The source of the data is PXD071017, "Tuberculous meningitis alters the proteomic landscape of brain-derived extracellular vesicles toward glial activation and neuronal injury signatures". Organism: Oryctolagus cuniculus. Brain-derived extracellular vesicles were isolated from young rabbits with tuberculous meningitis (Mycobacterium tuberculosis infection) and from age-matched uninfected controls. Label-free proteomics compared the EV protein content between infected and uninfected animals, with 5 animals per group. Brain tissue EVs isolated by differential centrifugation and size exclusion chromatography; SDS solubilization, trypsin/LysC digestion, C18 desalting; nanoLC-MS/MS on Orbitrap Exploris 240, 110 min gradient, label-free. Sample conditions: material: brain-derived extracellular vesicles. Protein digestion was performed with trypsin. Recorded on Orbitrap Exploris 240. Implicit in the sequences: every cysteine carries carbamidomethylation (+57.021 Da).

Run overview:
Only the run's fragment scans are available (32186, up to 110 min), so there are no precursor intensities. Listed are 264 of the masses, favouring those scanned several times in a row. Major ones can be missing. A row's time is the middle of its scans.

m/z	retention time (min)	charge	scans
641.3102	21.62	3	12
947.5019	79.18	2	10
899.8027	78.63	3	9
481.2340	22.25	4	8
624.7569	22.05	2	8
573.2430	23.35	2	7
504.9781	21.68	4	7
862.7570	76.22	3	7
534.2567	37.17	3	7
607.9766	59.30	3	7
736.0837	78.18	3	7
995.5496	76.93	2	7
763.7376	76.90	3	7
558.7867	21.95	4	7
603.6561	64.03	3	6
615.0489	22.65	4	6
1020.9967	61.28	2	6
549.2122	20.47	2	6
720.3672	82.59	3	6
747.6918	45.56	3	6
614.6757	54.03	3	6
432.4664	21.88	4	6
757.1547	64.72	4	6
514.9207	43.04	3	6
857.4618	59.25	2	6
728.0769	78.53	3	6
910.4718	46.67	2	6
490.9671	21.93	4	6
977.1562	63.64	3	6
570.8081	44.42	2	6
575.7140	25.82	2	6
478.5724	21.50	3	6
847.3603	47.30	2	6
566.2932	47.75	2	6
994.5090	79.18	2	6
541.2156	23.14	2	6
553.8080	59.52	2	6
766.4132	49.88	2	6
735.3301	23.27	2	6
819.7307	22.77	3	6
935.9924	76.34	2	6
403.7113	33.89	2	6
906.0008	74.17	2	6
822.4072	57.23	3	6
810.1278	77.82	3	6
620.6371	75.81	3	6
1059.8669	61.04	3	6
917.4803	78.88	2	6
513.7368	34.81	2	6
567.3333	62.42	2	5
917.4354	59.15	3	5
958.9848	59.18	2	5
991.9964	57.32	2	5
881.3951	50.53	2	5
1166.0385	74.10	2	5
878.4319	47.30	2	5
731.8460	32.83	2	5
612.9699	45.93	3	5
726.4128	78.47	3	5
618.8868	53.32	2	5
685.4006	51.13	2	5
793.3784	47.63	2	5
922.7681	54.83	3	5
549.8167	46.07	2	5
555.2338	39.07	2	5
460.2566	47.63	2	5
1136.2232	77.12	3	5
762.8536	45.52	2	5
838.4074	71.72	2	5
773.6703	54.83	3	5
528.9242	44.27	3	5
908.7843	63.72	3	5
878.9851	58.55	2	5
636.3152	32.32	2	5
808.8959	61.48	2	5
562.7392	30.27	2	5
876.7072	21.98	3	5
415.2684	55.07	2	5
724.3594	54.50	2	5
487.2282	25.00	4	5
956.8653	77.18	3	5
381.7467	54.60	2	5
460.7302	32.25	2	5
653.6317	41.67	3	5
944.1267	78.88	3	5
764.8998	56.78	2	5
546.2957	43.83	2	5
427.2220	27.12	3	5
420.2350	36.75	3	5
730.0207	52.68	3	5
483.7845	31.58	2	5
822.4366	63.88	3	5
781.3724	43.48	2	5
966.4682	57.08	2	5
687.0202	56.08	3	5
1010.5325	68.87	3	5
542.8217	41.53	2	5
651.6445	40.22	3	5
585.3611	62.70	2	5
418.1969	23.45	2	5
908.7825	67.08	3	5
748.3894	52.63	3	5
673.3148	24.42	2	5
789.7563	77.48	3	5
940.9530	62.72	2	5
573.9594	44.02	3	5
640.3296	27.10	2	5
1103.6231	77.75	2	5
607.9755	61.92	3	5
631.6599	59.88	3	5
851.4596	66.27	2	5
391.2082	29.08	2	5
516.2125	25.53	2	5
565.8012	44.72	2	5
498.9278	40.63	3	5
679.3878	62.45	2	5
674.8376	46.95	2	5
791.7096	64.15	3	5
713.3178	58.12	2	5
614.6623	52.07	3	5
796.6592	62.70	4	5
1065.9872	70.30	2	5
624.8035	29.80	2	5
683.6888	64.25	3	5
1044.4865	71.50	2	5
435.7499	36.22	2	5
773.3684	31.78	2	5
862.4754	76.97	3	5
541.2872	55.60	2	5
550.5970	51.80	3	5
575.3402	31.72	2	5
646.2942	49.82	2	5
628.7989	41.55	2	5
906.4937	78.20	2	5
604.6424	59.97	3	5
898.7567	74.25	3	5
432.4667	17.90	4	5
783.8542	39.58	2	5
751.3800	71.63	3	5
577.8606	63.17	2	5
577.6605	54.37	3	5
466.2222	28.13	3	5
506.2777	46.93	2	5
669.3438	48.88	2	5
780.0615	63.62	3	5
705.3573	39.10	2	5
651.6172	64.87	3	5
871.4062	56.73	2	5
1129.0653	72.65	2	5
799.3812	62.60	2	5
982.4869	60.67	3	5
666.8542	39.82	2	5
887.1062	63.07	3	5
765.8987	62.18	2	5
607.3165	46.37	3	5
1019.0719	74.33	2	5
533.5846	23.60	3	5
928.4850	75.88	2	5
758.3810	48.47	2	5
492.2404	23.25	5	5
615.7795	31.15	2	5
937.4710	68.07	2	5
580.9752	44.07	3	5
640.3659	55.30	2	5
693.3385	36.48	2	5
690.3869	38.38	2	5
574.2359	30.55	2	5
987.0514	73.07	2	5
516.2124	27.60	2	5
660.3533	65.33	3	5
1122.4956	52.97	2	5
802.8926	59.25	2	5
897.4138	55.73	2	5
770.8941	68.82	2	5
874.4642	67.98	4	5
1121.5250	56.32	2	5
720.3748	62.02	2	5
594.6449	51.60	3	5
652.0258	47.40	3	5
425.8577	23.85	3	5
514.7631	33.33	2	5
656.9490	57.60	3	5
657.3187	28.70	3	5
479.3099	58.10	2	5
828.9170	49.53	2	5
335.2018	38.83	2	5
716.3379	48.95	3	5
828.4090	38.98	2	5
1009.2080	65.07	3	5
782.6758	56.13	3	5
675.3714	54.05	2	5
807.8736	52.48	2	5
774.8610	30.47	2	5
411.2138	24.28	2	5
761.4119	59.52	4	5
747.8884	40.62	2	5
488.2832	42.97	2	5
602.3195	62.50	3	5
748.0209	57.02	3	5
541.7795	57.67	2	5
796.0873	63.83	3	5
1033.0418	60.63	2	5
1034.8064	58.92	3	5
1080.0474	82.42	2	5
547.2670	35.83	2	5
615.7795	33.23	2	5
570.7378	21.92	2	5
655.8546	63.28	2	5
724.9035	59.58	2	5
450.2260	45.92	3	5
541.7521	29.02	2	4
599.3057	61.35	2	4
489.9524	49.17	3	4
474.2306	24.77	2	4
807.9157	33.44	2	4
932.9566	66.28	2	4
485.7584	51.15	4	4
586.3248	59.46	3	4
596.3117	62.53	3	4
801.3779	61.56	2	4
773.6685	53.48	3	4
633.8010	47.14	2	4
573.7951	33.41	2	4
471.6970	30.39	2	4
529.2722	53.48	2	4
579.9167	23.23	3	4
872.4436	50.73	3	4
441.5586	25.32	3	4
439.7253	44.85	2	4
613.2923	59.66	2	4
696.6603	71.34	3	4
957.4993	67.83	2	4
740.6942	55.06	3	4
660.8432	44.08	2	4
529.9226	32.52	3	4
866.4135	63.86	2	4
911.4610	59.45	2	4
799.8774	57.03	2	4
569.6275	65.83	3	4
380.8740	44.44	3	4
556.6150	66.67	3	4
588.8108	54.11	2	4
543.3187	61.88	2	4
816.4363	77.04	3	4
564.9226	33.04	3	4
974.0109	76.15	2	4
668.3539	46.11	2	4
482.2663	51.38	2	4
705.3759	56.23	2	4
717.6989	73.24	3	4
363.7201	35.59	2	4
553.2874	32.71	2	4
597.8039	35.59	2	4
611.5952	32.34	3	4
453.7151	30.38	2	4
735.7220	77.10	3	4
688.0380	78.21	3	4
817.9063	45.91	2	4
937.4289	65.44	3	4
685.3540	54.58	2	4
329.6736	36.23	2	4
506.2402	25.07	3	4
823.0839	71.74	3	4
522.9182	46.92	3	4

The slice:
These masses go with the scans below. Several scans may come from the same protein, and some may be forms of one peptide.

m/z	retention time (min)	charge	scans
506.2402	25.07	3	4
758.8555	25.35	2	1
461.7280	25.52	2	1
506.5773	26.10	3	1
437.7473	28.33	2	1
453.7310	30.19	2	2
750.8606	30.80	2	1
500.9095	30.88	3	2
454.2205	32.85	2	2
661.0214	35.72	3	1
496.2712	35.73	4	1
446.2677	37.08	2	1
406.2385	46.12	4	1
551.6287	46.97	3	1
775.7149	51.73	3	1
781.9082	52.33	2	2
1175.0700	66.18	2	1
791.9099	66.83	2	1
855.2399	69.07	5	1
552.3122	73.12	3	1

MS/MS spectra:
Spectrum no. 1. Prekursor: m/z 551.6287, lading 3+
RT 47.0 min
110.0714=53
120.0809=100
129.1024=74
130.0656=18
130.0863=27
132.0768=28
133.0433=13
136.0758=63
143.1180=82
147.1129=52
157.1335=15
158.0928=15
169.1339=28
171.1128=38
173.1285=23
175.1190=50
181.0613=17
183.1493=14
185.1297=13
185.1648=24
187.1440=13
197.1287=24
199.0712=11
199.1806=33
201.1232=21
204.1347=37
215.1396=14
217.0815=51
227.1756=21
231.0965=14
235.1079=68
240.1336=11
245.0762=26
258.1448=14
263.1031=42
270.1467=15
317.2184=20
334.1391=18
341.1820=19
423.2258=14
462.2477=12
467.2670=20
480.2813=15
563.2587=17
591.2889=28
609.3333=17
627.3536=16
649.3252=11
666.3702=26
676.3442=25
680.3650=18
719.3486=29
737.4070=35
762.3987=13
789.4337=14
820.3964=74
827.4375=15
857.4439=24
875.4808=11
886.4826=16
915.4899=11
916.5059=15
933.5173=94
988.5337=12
Best candidate: DFAVSTVPVAGPSHLR [probable]
Fragment assignments: 110.0714 = H immonium; 120.0809 = F immonium; 158.0928 = y1-NH3; 175.1190 = y1; 235.1079 = a2; 240.1336 = internal AVS-H2O; 258.1448 = internal AVS; 263.1031 = b2; 334.1391 = b3; 467.2670 = y9 2+; 666.3702 = y6; 737.4070 = y7; 916.5059 = y9-NH3; 933.5173 = y9

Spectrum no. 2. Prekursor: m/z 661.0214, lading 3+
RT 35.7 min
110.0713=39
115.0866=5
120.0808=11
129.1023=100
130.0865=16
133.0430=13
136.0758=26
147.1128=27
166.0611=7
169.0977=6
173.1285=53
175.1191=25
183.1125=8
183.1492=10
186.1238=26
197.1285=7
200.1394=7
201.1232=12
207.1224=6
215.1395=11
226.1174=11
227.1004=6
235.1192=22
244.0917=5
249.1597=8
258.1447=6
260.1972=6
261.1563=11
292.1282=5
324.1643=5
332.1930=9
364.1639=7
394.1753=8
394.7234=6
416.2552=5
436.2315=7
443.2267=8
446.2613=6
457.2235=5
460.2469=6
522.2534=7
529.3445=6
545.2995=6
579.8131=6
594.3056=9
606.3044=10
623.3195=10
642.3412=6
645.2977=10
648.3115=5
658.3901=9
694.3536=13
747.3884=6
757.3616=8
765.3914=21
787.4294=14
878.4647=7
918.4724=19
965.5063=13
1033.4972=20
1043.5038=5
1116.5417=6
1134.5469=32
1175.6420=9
Best candidate: SLPHENKPLSLAAYQANK [secure]
Fragment assignments: 110.0713 = H immonium; 129.1023 = y1-H2O; 130.0865 = y1-NH3; 136.0758 = Y immonium; 147.1128 = y1; 173.1285 = a2; 183.1125 = b2-H2O; 201.1232 = b2; 261.1563 = y2; 332.1930 = y3; 364.1639 = internal PHE; 443.2267 = y4-NH3; 460.2469 = y4; 579.8131 = y11-NH3 2+; 606.3044 = internal PHENK; 623.3195 = y5; 694.3536 = y6; 765.3914 = y7; 878.4647 = y8; 965.5063 = y9; 1175.6420 = y11
Probable second peptide in the scan: GKTDMEEIIQR, 2+, precursor 660.33. Ions: 175.1191 = y1; 186.1238 = b2; 529.3445 = y4; 658.3901 = y5; 787.4294 = y6; 918.4724 = y7; 1033.4972 = y8; 1134.5469 = y9

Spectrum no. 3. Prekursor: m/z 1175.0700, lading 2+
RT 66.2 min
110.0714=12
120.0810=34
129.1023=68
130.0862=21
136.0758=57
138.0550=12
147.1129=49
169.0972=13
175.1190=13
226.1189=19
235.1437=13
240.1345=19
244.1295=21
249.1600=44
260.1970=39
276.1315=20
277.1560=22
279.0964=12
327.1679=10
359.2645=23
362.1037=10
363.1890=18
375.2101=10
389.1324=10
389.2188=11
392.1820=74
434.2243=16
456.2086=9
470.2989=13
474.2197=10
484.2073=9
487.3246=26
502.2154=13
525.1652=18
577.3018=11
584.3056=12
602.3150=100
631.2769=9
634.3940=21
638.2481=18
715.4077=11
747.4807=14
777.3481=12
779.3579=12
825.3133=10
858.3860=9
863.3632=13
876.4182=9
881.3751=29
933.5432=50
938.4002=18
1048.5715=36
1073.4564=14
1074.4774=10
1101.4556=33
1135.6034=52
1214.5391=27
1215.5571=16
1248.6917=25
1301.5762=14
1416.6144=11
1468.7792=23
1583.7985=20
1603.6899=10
Best candidate: IYDMDKDGYISN[Deamidated]GELFQVLK [secure]
Fragment assignments: 120.0810 = F immonium; 129.1023 = y1-H2O; 130.0862 = y1-NH3; 136.0758 = Y immonium; 147.1129 = y1; 244.1295 = internal DK; 249.1600 = a2; 260.1970 = y2; 277.1560 = b2; 279.0964 = internal YD; 359.2645 = y3; 362.1037 = internal DMD; 389.1324 = internal SN[Deamidated]GE; 389.2188 = internal LFQ; 392.1820 = b3; 470.2989 = y4-NH3; 487.3246 = y4; 525.1652 = internal YDMD; 634.3940 = y5; 638.2481 = b5; 747.4807 = y6; 858.3860 = b15 2+; 863.3632 = b7-H2O; 881.3751 = b7; 933.5432 = y8; 938.4002 = b8; 1048.5715 = y9; 1101.4556 = b9; 1135.6034 = y10; 1214.5391 = b10; 1248.6917 = y11; 1301.5762 = b11; 1416.6144 = b12; 1468.7792 = y13; 1583.7985 = y14

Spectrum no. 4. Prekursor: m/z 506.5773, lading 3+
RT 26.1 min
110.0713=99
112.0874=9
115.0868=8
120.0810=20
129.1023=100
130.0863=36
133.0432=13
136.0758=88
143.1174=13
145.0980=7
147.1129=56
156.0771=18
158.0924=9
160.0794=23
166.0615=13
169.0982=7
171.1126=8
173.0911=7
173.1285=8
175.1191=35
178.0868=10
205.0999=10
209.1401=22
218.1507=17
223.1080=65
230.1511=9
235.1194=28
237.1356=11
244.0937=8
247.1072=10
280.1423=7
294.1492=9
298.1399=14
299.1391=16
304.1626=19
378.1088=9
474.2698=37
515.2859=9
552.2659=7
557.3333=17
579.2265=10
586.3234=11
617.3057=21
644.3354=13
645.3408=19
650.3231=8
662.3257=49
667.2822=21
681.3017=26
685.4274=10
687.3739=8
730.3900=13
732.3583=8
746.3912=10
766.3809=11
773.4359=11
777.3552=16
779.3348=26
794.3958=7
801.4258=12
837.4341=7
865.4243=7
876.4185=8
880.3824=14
Best candidate: AAHSEGNVTAGLDM[Oxidation]K as its M+1 isotope [uncertain]
Fragment assignments: 110.0713 = H immonium; 115.0868 = a2; 129.1023 = y1-H2O; 130.0863 = y1-NH3; 147.1129 = y1; 230.1511 = y2-CH4SO; 280.1423 = b3; 294.1492 = y2; 515.2859 = y5-CH4SO; 586.3234 = y6-CH4SO; 650.3231 = y6; 667.2822 = b7; 687.3739 = y7-CH4SO

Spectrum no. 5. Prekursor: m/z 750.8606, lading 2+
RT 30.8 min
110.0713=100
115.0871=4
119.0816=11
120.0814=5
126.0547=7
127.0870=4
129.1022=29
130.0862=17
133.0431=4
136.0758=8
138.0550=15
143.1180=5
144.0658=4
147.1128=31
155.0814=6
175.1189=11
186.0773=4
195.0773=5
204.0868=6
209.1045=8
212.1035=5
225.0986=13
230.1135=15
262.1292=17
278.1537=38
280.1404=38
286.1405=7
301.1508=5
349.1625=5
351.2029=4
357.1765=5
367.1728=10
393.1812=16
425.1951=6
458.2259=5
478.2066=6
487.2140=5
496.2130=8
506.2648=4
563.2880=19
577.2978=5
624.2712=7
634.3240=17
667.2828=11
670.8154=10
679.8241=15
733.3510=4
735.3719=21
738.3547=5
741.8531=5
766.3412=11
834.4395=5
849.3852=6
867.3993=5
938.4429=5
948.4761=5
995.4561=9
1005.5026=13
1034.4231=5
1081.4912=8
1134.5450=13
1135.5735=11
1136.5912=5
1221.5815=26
Best candidate: AAHSEGNVTAGLDMK [secure]
Fragment assignments: 110.0713 = H immonium; 115.0871 = a2; 129.1022 = y1-H2O; 130.0862 = y1-NH3; 147.1128 = y1; 209.1045 = internal AH; 212.1035 = internal TAG-H2O; 225.0986 = internal HS; 230.1135 = internal TAG; 262.1292 = b3-H2O; 278.1537 = y2; 280.1404 = b3; 286.1405 = internal GLD; 349.1625 = b4-H2O; 357.1765 = internal AGLD; 367.1728 = b4; 393.1812 = y3; 425.1951 = b9-H2O 2+; 478.2066 = b5-H2O; 496.2130 = b5; 506.2648 = y4; 563.2880 = y5; 634.3240 = y6; 667.2828 = b7; 670.8154 = y13-H2O 2+; 679.8241 = y13 2+; 735.3719 = y7; 738.3547 = a8; 741.8531 = parent-H2O 2+; 766.3412 = b8; 834.4395 = y8; 849.3852 = b9-H2O; 867.3993 = b9; 938.4429 = b10; 948.4761 = y9; 995.4561 = b11; 1005.5026 = y10; 1134.5450 = y11; 1221.5815 = y12

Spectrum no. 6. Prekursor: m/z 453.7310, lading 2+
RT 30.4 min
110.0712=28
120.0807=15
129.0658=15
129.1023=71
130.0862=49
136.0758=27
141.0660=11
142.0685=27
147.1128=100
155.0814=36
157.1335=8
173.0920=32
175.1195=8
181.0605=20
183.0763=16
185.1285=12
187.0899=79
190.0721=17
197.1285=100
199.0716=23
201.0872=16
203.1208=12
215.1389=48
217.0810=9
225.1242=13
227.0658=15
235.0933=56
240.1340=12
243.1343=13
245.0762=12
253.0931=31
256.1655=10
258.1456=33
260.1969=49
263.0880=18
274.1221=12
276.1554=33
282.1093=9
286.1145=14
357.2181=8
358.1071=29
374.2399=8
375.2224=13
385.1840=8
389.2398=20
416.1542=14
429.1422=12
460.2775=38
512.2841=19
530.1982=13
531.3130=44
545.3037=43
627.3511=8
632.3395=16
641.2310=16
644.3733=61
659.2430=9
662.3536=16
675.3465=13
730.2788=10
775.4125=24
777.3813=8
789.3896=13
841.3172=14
Best candidate: MMVGNNLK [secure]
Fragment assignments: 129.1023 = y1-H2O; 130.0862 = y1-NH3; 147.1128 = y1; 235.0933 = a2; 245.0762 = b2-H2O; 260.1969 = y2; 263.0880 = b2; 286.1145 = internal GNN; 374.2399 = y3; 385.1840 = internal VGNN; 545.3037 = y5; 627.3511 = y6-NH3; 644.3733 = y6; 775.4125 = y7
Probable second peptide in the scan: EDMAALEK, 2+, precursor 453.71. Ions: 276.1554 = y2; 389.2398 = y3; 460.2775 = y4; 531.3130 = y5; 662.3536 = y6; 777.3813 = y7

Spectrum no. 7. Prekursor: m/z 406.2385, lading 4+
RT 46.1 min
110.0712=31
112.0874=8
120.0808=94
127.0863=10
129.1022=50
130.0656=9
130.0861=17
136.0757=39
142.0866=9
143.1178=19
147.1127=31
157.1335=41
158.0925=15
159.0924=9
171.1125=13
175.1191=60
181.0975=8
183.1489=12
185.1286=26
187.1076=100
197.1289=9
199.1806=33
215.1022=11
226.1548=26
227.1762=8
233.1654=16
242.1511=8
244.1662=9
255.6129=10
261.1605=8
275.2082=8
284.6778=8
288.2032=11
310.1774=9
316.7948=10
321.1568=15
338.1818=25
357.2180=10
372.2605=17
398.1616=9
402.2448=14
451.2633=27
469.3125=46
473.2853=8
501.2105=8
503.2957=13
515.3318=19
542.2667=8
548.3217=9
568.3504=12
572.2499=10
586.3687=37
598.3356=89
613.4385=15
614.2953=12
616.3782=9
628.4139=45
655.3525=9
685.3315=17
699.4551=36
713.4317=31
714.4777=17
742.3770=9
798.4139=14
Best candidate: LASFHELLLEPPKK [secure]
Fragment assignments: 110.0712 = H immonium; 120.0808 = F immonium; 129.1022 = y1-H2O; 130.0861 = y1-NH3; 147.1127 = y1; 157.1335 = a2; 185.1286 = b2; 244.1662 = a3; 275.2082 = y2; 372.2605 = y3; 469.3125 = y4; 501.2105 = internal SFHE; 685.3315 = b6; 798.4139 = b7

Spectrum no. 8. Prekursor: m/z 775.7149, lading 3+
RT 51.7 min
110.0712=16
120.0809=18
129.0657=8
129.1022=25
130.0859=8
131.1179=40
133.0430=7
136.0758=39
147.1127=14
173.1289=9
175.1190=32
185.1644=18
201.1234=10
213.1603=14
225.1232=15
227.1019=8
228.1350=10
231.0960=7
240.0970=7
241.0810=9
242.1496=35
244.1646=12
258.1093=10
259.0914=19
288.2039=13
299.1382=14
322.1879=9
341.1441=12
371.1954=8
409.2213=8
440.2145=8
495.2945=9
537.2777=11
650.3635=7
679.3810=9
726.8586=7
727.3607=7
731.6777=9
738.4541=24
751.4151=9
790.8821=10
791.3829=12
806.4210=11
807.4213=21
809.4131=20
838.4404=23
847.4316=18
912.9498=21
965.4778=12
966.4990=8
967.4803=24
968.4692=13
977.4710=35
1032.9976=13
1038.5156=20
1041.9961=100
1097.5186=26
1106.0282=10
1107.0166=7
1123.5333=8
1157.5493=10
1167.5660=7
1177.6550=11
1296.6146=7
Best candidate: unidentified

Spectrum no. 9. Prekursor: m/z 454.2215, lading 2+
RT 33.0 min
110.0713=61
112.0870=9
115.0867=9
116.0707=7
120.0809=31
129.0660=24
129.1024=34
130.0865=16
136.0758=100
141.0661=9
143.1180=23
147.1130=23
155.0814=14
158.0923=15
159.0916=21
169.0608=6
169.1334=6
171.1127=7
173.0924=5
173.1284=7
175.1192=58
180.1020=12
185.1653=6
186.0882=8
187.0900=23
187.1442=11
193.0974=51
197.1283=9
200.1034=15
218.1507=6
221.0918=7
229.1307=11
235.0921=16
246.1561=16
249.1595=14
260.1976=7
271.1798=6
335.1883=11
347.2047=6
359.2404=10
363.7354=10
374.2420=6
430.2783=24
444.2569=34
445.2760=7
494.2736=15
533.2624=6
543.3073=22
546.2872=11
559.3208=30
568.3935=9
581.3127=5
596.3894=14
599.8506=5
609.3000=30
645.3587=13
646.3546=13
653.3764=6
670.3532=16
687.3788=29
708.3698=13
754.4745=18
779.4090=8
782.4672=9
Against scan 6, this peptide measures about 0.98 Da heavier. The peaks in common include that scan's y1, y2 and y3. Shifted by that mass: scan 6's y5 to 546.2872, y6 to 645.3587.
Best candidate: MMVGN[Deamidated]NLK [favoured] / MMVGNN[Deamidated]LK [outside chance]
Fragment assignments for the leading candidate: 129.1024 = y1-H2O; 130.0865 = y1-NH3; 147.1130 = y1; 235.0921 = a2; 260.1976 = y2; 374.2420 = y3; 546.2872 = y5; 645.3587 = y6

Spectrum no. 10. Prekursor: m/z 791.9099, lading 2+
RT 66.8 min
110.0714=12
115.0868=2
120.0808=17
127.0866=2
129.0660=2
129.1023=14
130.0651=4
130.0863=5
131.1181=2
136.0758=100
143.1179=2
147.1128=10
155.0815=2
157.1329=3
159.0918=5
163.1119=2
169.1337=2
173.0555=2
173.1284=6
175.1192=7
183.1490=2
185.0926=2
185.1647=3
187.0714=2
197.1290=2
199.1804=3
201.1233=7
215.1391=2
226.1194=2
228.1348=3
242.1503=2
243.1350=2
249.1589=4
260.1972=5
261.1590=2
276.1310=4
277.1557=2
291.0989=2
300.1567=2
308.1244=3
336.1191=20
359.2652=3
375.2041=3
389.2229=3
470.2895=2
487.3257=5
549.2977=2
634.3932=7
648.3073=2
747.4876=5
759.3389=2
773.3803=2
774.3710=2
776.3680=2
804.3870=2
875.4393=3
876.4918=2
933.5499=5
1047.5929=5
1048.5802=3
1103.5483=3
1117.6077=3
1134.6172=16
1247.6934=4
Against scan 3, this peptide measures about 766.32 Da lighter. Recurring here: that scan's y1, y2, y3, y4, y5 and y8.
Best candidate: DGYISNGELFQVLK [secure]
Fragment assignments: 120.0808 = F immonium; 129.1023 = y1-H2O; 130.0863 = y1-NH3; 136.0758 = Y immonium; 147.1128 = y1; 173.0555 = b2; 173.1284 = internal IS-CO; 187.0714 = internal GE; 201.1233 = internal IS; 215.1391 = internal EL-CO; 228.1348 = internal QV; 243.1350 = internal EL; 249.1589 = internal YI-CO; 260.1972 = y2; 261.1590 = internal LF; 277.1557 = internal YI; 300.1567 = internal GEL; 308.1244 = a3; 336.1191 = b3; 359.2652 = y3; 375.2041 = internal FQV; 487.3257 = y4; 634.3932 = y5; 933.5499 = y8; 1047.5929 = y9; 1134.6172 = y10; 1247.6934 = y11

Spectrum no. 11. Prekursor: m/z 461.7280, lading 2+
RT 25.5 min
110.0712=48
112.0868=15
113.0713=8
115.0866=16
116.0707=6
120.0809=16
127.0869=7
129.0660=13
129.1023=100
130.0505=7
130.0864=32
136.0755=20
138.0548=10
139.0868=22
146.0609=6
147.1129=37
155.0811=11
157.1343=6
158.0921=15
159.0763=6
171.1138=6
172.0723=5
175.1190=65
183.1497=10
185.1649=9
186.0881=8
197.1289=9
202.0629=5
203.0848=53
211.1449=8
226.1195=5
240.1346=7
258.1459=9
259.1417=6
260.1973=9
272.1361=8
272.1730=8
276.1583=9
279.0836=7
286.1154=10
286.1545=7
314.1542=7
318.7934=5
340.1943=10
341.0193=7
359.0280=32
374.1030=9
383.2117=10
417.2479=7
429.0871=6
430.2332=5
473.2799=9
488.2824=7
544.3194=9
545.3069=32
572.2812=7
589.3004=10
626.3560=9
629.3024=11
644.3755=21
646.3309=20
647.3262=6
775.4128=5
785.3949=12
Compared with scan 6, this peptide measures about 15.99 Da heavier. The peaks in common include scan 6's y1, y2, y5, y6 and y7. Moved by the same mass: scan 6's b2 to 279.0836.
Best candidate: M[Oxidation]MVGNNLK [probable] / MM[Oxidation]VGNNLK [outside chance]
Fragment assignments for the leading candidate: 129.1023 = y1-H2O; 130.0864 = y1-NH3; 147.1129 = y1; 260.1973 = y2; 279.0836 = b2; 314.1542 = b3-CH4SO; 488.2824 = y4; 545.3069 = y5; 644.3755 = y6; 775.4128 = y7

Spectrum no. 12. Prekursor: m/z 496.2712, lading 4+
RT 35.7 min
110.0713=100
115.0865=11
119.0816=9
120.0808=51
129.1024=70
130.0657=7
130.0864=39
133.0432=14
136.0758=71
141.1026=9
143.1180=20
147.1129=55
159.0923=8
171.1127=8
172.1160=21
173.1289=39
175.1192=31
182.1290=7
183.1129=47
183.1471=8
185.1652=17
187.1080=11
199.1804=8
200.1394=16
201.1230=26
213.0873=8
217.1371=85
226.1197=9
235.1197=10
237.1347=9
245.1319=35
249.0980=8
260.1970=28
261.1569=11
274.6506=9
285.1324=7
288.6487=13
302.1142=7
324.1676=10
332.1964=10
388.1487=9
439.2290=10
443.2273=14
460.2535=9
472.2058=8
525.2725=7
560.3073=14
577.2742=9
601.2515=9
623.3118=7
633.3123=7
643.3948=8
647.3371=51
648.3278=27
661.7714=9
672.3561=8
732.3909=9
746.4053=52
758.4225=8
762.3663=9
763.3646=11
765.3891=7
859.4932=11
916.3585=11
Best candidate: SLPHENKPLSLAAYQANK as its M+1 isotope [probable] / AKIEETITQARYSETLK as its M+1 isotope [outside chance]
Fragment assignments for the leading candidate: 110.0713 = H immonium; 129.1024 = y1-H2O; 130.0864 = y1-NH3; 136.0758 = Y immonium; 147.1129 = y1; 173.1289 = a2; 183.1129 = b2-H2O; 201.1230 = b2; 261.1569 = y2; 332.1964 = y3; 443.2273 = y4-NH3; 460.2535 = y4; 623.3118 = y5; 765.3891 = y7

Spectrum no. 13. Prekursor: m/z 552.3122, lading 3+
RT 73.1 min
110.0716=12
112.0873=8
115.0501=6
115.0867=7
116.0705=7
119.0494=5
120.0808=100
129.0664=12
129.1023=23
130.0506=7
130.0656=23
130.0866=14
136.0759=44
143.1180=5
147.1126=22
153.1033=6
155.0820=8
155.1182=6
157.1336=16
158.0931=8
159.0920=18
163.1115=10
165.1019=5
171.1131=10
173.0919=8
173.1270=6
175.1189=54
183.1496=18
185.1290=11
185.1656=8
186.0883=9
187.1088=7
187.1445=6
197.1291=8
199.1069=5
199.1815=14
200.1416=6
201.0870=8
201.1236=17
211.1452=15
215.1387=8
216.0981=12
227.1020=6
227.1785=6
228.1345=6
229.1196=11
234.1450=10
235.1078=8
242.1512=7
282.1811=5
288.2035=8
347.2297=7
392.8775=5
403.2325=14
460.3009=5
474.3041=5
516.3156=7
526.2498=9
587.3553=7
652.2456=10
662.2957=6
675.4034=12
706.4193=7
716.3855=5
Best candidate: unassigned

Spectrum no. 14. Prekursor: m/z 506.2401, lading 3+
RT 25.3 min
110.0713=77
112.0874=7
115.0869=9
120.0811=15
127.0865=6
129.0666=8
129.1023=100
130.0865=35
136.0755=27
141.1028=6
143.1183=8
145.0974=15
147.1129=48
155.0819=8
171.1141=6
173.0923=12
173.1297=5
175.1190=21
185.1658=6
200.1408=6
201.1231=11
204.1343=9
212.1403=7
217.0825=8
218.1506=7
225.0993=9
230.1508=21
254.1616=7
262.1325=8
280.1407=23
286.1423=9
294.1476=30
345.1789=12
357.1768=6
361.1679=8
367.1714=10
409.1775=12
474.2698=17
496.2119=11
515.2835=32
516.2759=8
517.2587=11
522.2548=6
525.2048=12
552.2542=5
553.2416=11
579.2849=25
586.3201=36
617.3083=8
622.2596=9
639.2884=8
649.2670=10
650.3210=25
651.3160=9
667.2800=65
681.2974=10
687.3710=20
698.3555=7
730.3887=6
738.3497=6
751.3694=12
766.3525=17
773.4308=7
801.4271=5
Compared with scan 5, the neutral mass is about 15.99 Da heavier. The peaks in common include scan 5's b3, b4, b5, b7, b8 and y1. Shifted by that mass: scan 5's y2 to 294.1476, y3 to 409.1775, y4 to 522.2548, y5 to 579.2849, y6 to 650.3210.
Best candidate: AAHSEGNVTAGLDM[Oxidation]K [secure]
Fragment assignments: 110.0713 = H immonium; 115.0869 = a2; 129.0666 = internal AG; 129.1023 = y1-H2O; 130.0865 = y1-NH3; 143.1183 = internal GL-CO; 145.0974 = internal TA-CO; 147.1129 = y1; 155.0819 = internal TA-H2O; 171.1141 = internal GL; 173.0923 = internal TA; 173.1297 = internal VT-CO; 201.1231 = internal VT; 217.0825 = internal SE; 225.0993 = internal HS; 230.1508 = y2-CH4SO; 262.1325 = b3-H2O; 280.1407 = b3; 286.1423 = internal GLD; 294.1476 = y2; 345.1789 = y3-CH4SO; 357.1768 = internal AGLD; 367.1714 = b4; 409.1775 = y3; 496.2119 = b5; 515.2835 = y5-CH4SO; 522.2548 = y4; 553.2416 = b6; 579.2849 = y5; 586.3201 = y6-CH4SO; 639.2884 = a7; 649.2670 = b7-H2O; 650.3210 = y6; 667.2800 = b7; 687.3710 = y7-CH4SO; 738.3497 = a8; 751.3694 = y7; 766.3525 = b8

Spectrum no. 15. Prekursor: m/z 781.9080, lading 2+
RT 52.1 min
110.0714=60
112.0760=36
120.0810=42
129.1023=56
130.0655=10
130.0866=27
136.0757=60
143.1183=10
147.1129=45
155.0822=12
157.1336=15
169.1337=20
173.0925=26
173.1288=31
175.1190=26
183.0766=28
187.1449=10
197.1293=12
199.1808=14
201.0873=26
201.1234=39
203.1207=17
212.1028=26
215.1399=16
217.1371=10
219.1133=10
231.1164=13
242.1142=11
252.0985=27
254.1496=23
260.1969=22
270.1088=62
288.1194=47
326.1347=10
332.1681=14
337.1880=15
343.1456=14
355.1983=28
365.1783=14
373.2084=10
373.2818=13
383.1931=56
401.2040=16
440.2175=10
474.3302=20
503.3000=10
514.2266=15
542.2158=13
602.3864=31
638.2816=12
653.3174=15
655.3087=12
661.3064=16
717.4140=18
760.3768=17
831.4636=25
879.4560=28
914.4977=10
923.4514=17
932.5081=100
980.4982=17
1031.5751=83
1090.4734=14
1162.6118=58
Best candidate: EASLMVTNDGATILK [secure]
Fragment assignments: 129.1023 = y1-H2O; 130.0866 = y1-NH3; 147.1129 = y1; 173.0925 = a2; 173.1288 = internal SL-CO; 183.0766 = b2-H2O; 187.1449 = internal TI-CO; 197.1293 = internal TI-H2O; 201.0873 = b2; 201.1234 = internal SL; 203.1207 = internal MV-CO; 215.1399 = internal TI; 231.1164 = internal MV; 260.1969 = y2; 270.1088 = b3-H2O; 288.1194 = b3; 373.2084 = a4; 373.2818 = y3; 383.1931 = b4-H2O; 401.2040 = b4; 474.3302 = y4; 602.3864 = y6; 717.4140 = y7; 831.4636 = y8; 914.4977 = y9-H2O; 932.5081 = y9; 1031.5751 = y10; 1162.6118 = y11

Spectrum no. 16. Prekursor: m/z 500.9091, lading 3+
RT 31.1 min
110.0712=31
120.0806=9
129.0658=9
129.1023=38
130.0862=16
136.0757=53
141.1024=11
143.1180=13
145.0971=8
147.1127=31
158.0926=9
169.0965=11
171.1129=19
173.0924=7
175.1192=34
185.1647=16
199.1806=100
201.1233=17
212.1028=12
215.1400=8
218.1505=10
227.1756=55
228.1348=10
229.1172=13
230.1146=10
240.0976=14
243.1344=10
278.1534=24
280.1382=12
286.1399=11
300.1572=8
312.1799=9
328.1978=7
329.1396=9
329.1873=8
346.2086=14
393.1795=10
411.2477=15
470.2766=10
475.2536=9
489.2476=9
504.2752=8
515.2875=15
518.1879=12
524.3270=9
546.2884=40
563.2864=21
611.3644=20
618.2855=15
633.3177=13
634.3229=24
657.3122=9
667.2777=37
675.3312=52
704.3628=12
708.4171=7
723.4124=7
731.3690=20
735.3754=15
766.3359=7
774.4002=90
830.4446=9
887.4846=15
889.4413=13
The same neutral mass as scan 5, in a different charge state and at about the same time. Shared peaks include scan 5's b3, b7, y1, y2, y3, y5, y6 and y7.
Best candidate: AAHSEGNVTAGLDMK [secure]
Fragment assignments: 110.0712 = H immonium; 129.1023 = y1-H2O; 130.0862 = y1-NH3; 147.1127 = y1; 278.1534 = y2; 280.1382 = b3; 393.1795 = y3; 563.2864 = y5; 634.3229 = y6; 667.2777 = b7; 735.3754 = y7
Probable second peptide in the scan: LLVEAEQAK, 2+, precursor 500.79. Ions: 218.1505 = y2; 227.1756 = b2; 346.2086 = y3; 475.2536 = y4; 546.2884 = y5; 675.3312 = y6; 774.4002 = y7; 887.4846 = y8

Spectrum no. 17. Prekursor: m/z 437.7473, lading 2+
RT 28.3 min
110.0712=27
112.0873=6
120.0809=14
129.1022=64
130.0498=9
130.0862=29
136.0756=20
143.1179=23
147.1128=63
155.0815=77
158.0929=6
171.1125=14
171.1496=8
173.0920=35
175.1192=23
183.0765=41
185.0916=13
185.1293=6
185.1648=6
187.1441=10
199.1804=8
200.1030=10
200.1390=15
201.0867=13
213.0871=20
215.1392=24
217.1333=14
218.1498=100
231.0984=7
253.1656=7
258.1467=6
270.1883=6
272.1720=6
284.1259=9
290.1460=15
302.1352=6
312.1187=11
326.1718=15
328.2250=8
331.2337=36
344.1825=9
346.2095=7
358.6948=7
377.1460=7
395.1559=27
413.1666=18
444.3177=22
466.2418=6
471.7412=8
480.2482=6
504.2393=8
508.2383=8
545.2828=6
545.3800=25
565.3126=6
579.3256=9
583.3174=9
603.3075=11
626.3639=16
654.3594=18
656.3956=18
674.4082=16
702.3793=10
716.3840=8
Best candidate: EAETLIAK [secure]
Fragment assignments: 129.1022 = y1-H2O; 130.0862 = y1-NH3; 147.1128 = y1; 173.0920 = a2; 183.0765 = b2-H2O; 200.1390 = y2-H2O; 201.0867 = b2; 218.1498 = y2; 302.1352 = a3; 312.1187 = b3-H2O; 326.1718 = internal ETL-H2O; 328.2250 = internal TLI; 331.2337 = y3; 344.1825 = internal ETL; 413.1666 = b4-H2O; 444.3177 = y4; 656.3956 = y6-H2O; 674.4082 = y6

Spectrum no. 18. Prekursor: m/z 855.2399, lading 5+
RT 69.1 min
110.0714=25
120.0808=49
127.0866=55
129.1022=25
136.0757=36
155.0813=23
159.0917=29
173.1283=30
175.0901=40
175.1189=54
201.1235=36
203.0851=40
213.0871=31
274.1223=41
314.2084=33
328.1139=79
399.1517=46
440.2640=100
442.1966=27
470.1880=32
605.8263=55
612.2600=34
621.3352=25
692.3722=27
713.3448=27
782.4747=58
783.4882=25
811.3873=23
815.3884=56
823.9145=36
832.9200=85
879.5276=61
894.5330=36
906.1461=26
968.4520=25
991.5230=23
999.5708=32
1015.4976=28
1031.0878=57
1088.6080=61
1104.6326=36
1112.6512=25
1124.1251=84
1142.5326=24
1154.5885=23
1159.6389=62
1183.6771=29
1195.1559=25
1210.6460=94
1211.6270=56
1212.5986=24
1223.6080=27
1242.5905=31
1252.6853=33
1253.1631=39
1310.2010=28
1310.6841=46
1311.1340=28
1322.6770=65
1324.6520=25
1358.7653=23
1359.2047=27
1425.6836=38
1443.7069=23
Best candidate: AMAALTDHPYASLTLPDDAAADCLFLRPGLPGAPPFLLHR [probable]
Fragment assignments: 110.0714 = H immonium; 120.0808 = F immonium; 127.0866 = internal PG-CO; 136.0757 = Y immonium; 155.0813 = internal PG; 173.1283 = internal SL-CO; 175.0901 = a2; 175.1189 = y1; 201.1235 = internal SL; 203.0851 = b2; 213.0871 = internal PD; 274.1223 = b3; 328.1139 = internal PDD; 399.1517 = internal PDDA; 440.2640 = y7 2+; 470.1880 = internal PDDAA; 713.3448 = b14-H2O 2+; 782.4747 = y6; 811.3873 = b8; 879.5276 = y7; 894.5330 = y16 2+; 906.1461 = y25 3+; 1031.0878 = y18 2+; 1088.6080 = y19 2+; 1104.6326 = y10; 1124.1251 = y20 2+; 1142.5326 = b11; 1154.5885 = y32 3+; 1159.6389 = y21 2+; 1195.1559 = y22 2+; 1252.6853 = y23 2+; 1310.2010 = y24 2+; 1324.6520 = b13-H2O; 1425.6836 = b14-H2O; 1443.7069 = b14

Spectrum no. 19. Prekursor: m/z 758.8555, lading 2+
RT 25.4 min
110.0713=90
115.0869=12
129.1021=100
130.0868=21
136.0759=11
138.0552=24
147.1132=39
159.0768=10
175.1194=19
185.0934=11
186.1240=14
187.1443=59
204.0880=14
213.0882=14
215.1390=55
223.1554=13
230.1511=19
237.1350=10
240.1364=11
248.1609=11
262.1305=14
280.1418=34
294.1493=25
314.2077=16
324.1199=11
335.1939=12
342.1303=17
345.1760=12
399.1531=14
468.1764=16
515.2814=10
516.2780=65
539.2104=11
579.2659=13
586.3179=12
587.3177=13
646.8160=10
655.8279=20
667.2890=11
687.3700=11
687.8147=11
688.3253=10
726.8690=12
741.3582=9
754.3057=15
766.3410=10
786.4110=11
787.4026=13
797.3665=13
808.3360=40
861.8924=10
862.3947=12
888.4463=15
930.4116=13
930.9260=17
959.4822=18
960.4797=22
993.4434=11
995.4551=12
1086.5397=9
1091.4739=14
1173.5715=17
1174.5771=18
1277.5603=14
The same neutral mass as scan 14, in a different charge state and at about the same time. The peaks in common include that scan's b3, b7, b8, y1 and y2.
Best candidate: AAHSEGNVTAGLDM[Oxidation]K [secure]
Fragment assignments: 110.0713 = H immonium; 115.0869 = a2; 129.1021 = y1-H2O; 130.0868 = y1-NH3; 147.1132 = y1; 230.1511 = y2-CH4SO; 262.1305 = b3-H2O; 280.1418 = b3; 294.1493 = y2; 345.1760 = y3-CH4SO; 515.2814 = y5-CH4SO; 586.3179 = y6-CH4SO; 667.2890 = b7; 687.3700 = y7-CH4SO; 687.8147 = y13 2+; 766.3410 = b8; 995.4551 = b11; 1086.5397 = y11-CH4SO; 1173.5715 = y12-CH4SO; 1174.5771 = y12-CH4SO iso1

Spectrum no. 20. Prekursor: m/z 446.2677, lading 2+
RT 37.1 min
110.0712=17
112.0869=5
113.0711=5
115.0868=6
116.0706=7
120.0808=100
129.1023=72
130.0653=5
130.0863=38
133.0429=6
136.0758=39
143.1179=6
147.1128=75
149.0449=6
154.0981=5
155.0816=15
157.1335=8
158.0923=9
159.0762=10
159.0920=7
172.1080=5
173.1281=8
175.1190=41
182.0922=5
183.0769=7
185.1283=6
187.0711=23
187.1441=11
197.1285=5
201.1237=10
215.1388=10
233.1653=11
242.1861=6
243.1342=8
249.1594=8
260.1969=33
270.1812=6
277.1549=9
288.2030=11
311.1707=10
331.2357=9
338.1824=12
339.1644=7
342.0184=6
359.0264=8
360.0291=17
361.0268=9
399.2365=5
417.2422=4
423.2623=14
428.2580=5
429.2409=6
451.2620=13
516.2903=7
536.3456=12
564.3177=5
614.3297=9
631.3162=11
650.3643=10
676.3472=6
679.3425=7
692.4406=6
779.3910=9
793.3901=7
Best candidate: QAGVIYLK [probable]
Fragment assignments: 129.1023 = y1-H2O; 130.0863 = y1-NH3; 136.0758 = Y immonium; 147.1128 = y1; 172.1080 = a2; 182.0922 = b2-H2O; 183.0769 = b2-NH3; 242.1861 = y2-H2O; 260.1969 = y2; 270.1812 = internal GVI; 338.1824 = b4-H2O; 339.1644 = b4-NH3; 423.2623 = y3; 451.2620 = b5-H2O; 536.3456 = y4; 614.3297 = b6-H2O; 692.4406 = y6

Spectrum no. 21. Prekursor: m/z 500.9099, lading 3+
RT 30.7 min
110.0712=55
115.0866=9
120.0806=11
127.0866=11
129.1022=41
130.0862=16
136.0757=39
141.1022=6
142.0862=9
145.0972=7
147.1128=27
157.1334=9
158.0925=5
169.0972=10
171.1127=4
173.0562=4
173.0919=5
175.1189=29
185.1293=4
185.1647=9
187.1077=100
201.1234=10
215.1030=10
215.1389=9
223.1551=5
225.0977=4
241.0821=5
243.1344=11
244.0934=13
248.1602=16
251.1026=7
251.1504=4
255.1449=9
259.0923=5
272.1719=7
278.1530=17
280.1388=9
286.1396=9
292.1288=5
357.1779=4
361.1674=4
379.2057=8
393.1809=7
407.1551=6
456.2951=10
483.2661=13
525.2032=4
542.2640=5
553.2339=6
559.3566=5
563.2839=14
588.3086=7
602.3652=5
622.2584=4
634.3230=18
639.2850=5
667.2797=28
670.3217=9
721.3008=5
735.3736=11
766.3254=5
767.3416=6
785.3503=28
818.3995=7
The same neutral mass as scan 5, in a different charge state and at about the same time. Recurring here: that scan's b3, b7, y1, y2, y3, y5, y6 and y7.
Best candidate: AAHSEGNVTAGLDMK [secure]
Fragment assignments: 110.0712 = H immonium; 115.0866 = a2; 129.1022 = y1-H2O; 130.0862 = y1-NH3; 147.1128 = y1; 278.1530 = y2; 280.1388 = b3; 286.1396 = internal GLD; 357.1779 = internal AGLD; 393.1809 = y3; 553.2339 = b6; 563.2839 = y5; 634.3230 = y6; 639.2850 = a7; 667.2797 = b7; 735.3736 = y7

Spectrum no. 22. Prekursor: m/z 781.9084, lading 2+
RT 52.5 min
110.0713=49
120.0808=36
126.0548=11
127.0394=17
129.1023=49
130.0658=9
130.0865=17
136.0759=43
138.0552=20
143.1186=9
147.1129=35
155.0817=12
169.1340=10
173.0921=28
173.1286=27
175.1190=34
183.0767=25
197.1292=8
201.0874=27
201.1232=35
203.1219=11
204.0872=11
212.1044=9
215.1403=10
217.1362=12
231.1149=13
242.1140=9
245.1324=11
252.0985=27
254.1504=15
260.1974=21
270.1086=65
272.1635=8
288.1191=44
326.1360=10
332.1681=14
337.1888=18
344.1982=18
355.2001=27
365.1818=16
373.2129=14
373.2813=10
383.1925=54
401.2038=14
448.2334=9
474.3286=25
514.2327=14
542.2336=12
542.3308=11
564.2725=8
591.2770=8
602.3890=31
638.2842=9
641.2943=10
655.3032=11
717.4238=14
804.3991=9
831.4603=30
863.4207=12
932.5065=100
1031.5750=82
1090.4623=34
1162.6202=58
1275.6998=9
The same precursor as scan 15 and at about the same time. The peaks in common include scan 15's y2, y3, y4, y6, y8, y9, y10 and y11.
Best candidate: EASLMVTNDGATILK [secure]
Fragment assignments: 129.1023 = y1-H2O; 130.0865 = y1-NH3; 147.1129 = y1; 173.0921 = a2; 173.1286 = internal SL-CO; 183.0767 = b2-H2O; 197.1292 = internal TI-H2O; 201.0874 = b2; 201.1232 = internal SL; 203.1219 = internal MV-CO; 215.1403 = internal TI; 217.1362 = internal LM-CO; 231.1149 = internal MV; 245.1324 = internal LM; 254.1504 = internal ASL-H2O; 260.1974 = y2; 270.1086 = b3-H2O; 272.1635 = internal ASL; 288.1191 = b3; 344.1982 = internal LMV; 373.2813 = y3; 383.1925 = b4-H2O; 401.2038 = b4; 474.3286 = y4; 514.2327 = b5-H2O; 602.3890 = y6; 831.4603 = y8; 932.5065 = y9; 1031.5750 = y10; 1162.6202 = y11; 1275.6998 = y12

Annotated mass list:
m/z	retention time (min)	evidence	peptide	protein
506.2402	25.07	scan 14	AAHSEGNVTAGLDM[Oxidation]K	CCT2
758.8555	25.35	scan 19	AAHSEGNVTAGLDM[Oxidation]K	CCT2
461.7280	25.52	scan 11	M[Oxidation]MVGNNLK (site uncertain)	PPP3R1
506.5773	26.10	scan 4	AAHSEGNVTAGLDM[Oxidation]K as its M+1 isotope (uncertain)	CCT2, if the peptide is right
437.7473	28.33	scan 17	EAETLIAK	CCT2
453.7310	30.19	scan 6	MMVGNNLK	PPP3R1
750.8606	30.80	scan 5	AAHSEGNVTAGLDMK	CCT2
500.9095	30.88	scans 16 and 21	AAHSEGNVTAGLDMK	CCT2
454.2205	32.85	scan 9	MMVGN[Deamidated]NLK (site uncertain)	PPP3R1
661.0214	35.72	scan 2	SLPHENKPLSLAAYQANK	CSTB
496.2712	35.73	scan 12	SLPHENKPLSLAAYQANK as its M+1 isotope	CSTB
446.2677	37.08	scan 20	QAGVIYLK	IPO7
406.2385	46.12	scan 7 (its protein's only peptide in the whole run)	LASFHELLLEPPKK	PPP6R3 (rests on one peptide)
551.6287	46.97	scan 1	DFAVSTVPVAGPSHLR	DDAH2
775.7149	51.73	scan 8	not assigned	-
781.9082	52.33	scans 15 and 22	EASLMVTNDGATILK	CCT2
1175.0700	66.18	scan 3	IYDMDKDGYISN[Deamidated]GELFQVLK	PPP3R1
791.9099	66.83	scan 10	DGYISNGELFQVLK	PPP3R1
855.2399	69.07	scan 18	AMAALTDHPYASLTLPDDAAADCLFLRPGLPGAPPFLLHR	DDAH2
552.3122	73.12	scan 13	not assigned	-

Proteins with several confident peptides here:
- Scans 1 and 18: 2 peptides of DDAH family member 2, ADMA-independent (DDAH2, G1U6H4). These scans cover residues 205-220 and 245-284 of its 332 residues.
- Scans 3, 6, 9, 10 and 11: 3 peptides of Protein phosphatase 3 regulatory subunit B, alpha (PPP3R1, G1TTB9). These scans cover residues 128-155 of its 200 residues.
- Scans 5, 14, 15, 16, 17, 19, 21 and 22: 3 peptides of T-complex protein 1 subunit beta (CCT2, A0A5F9DM38). These scans cover residues 99-113, 153-160 and 508-522 of its 576 residues. Scan 4 may belong here too.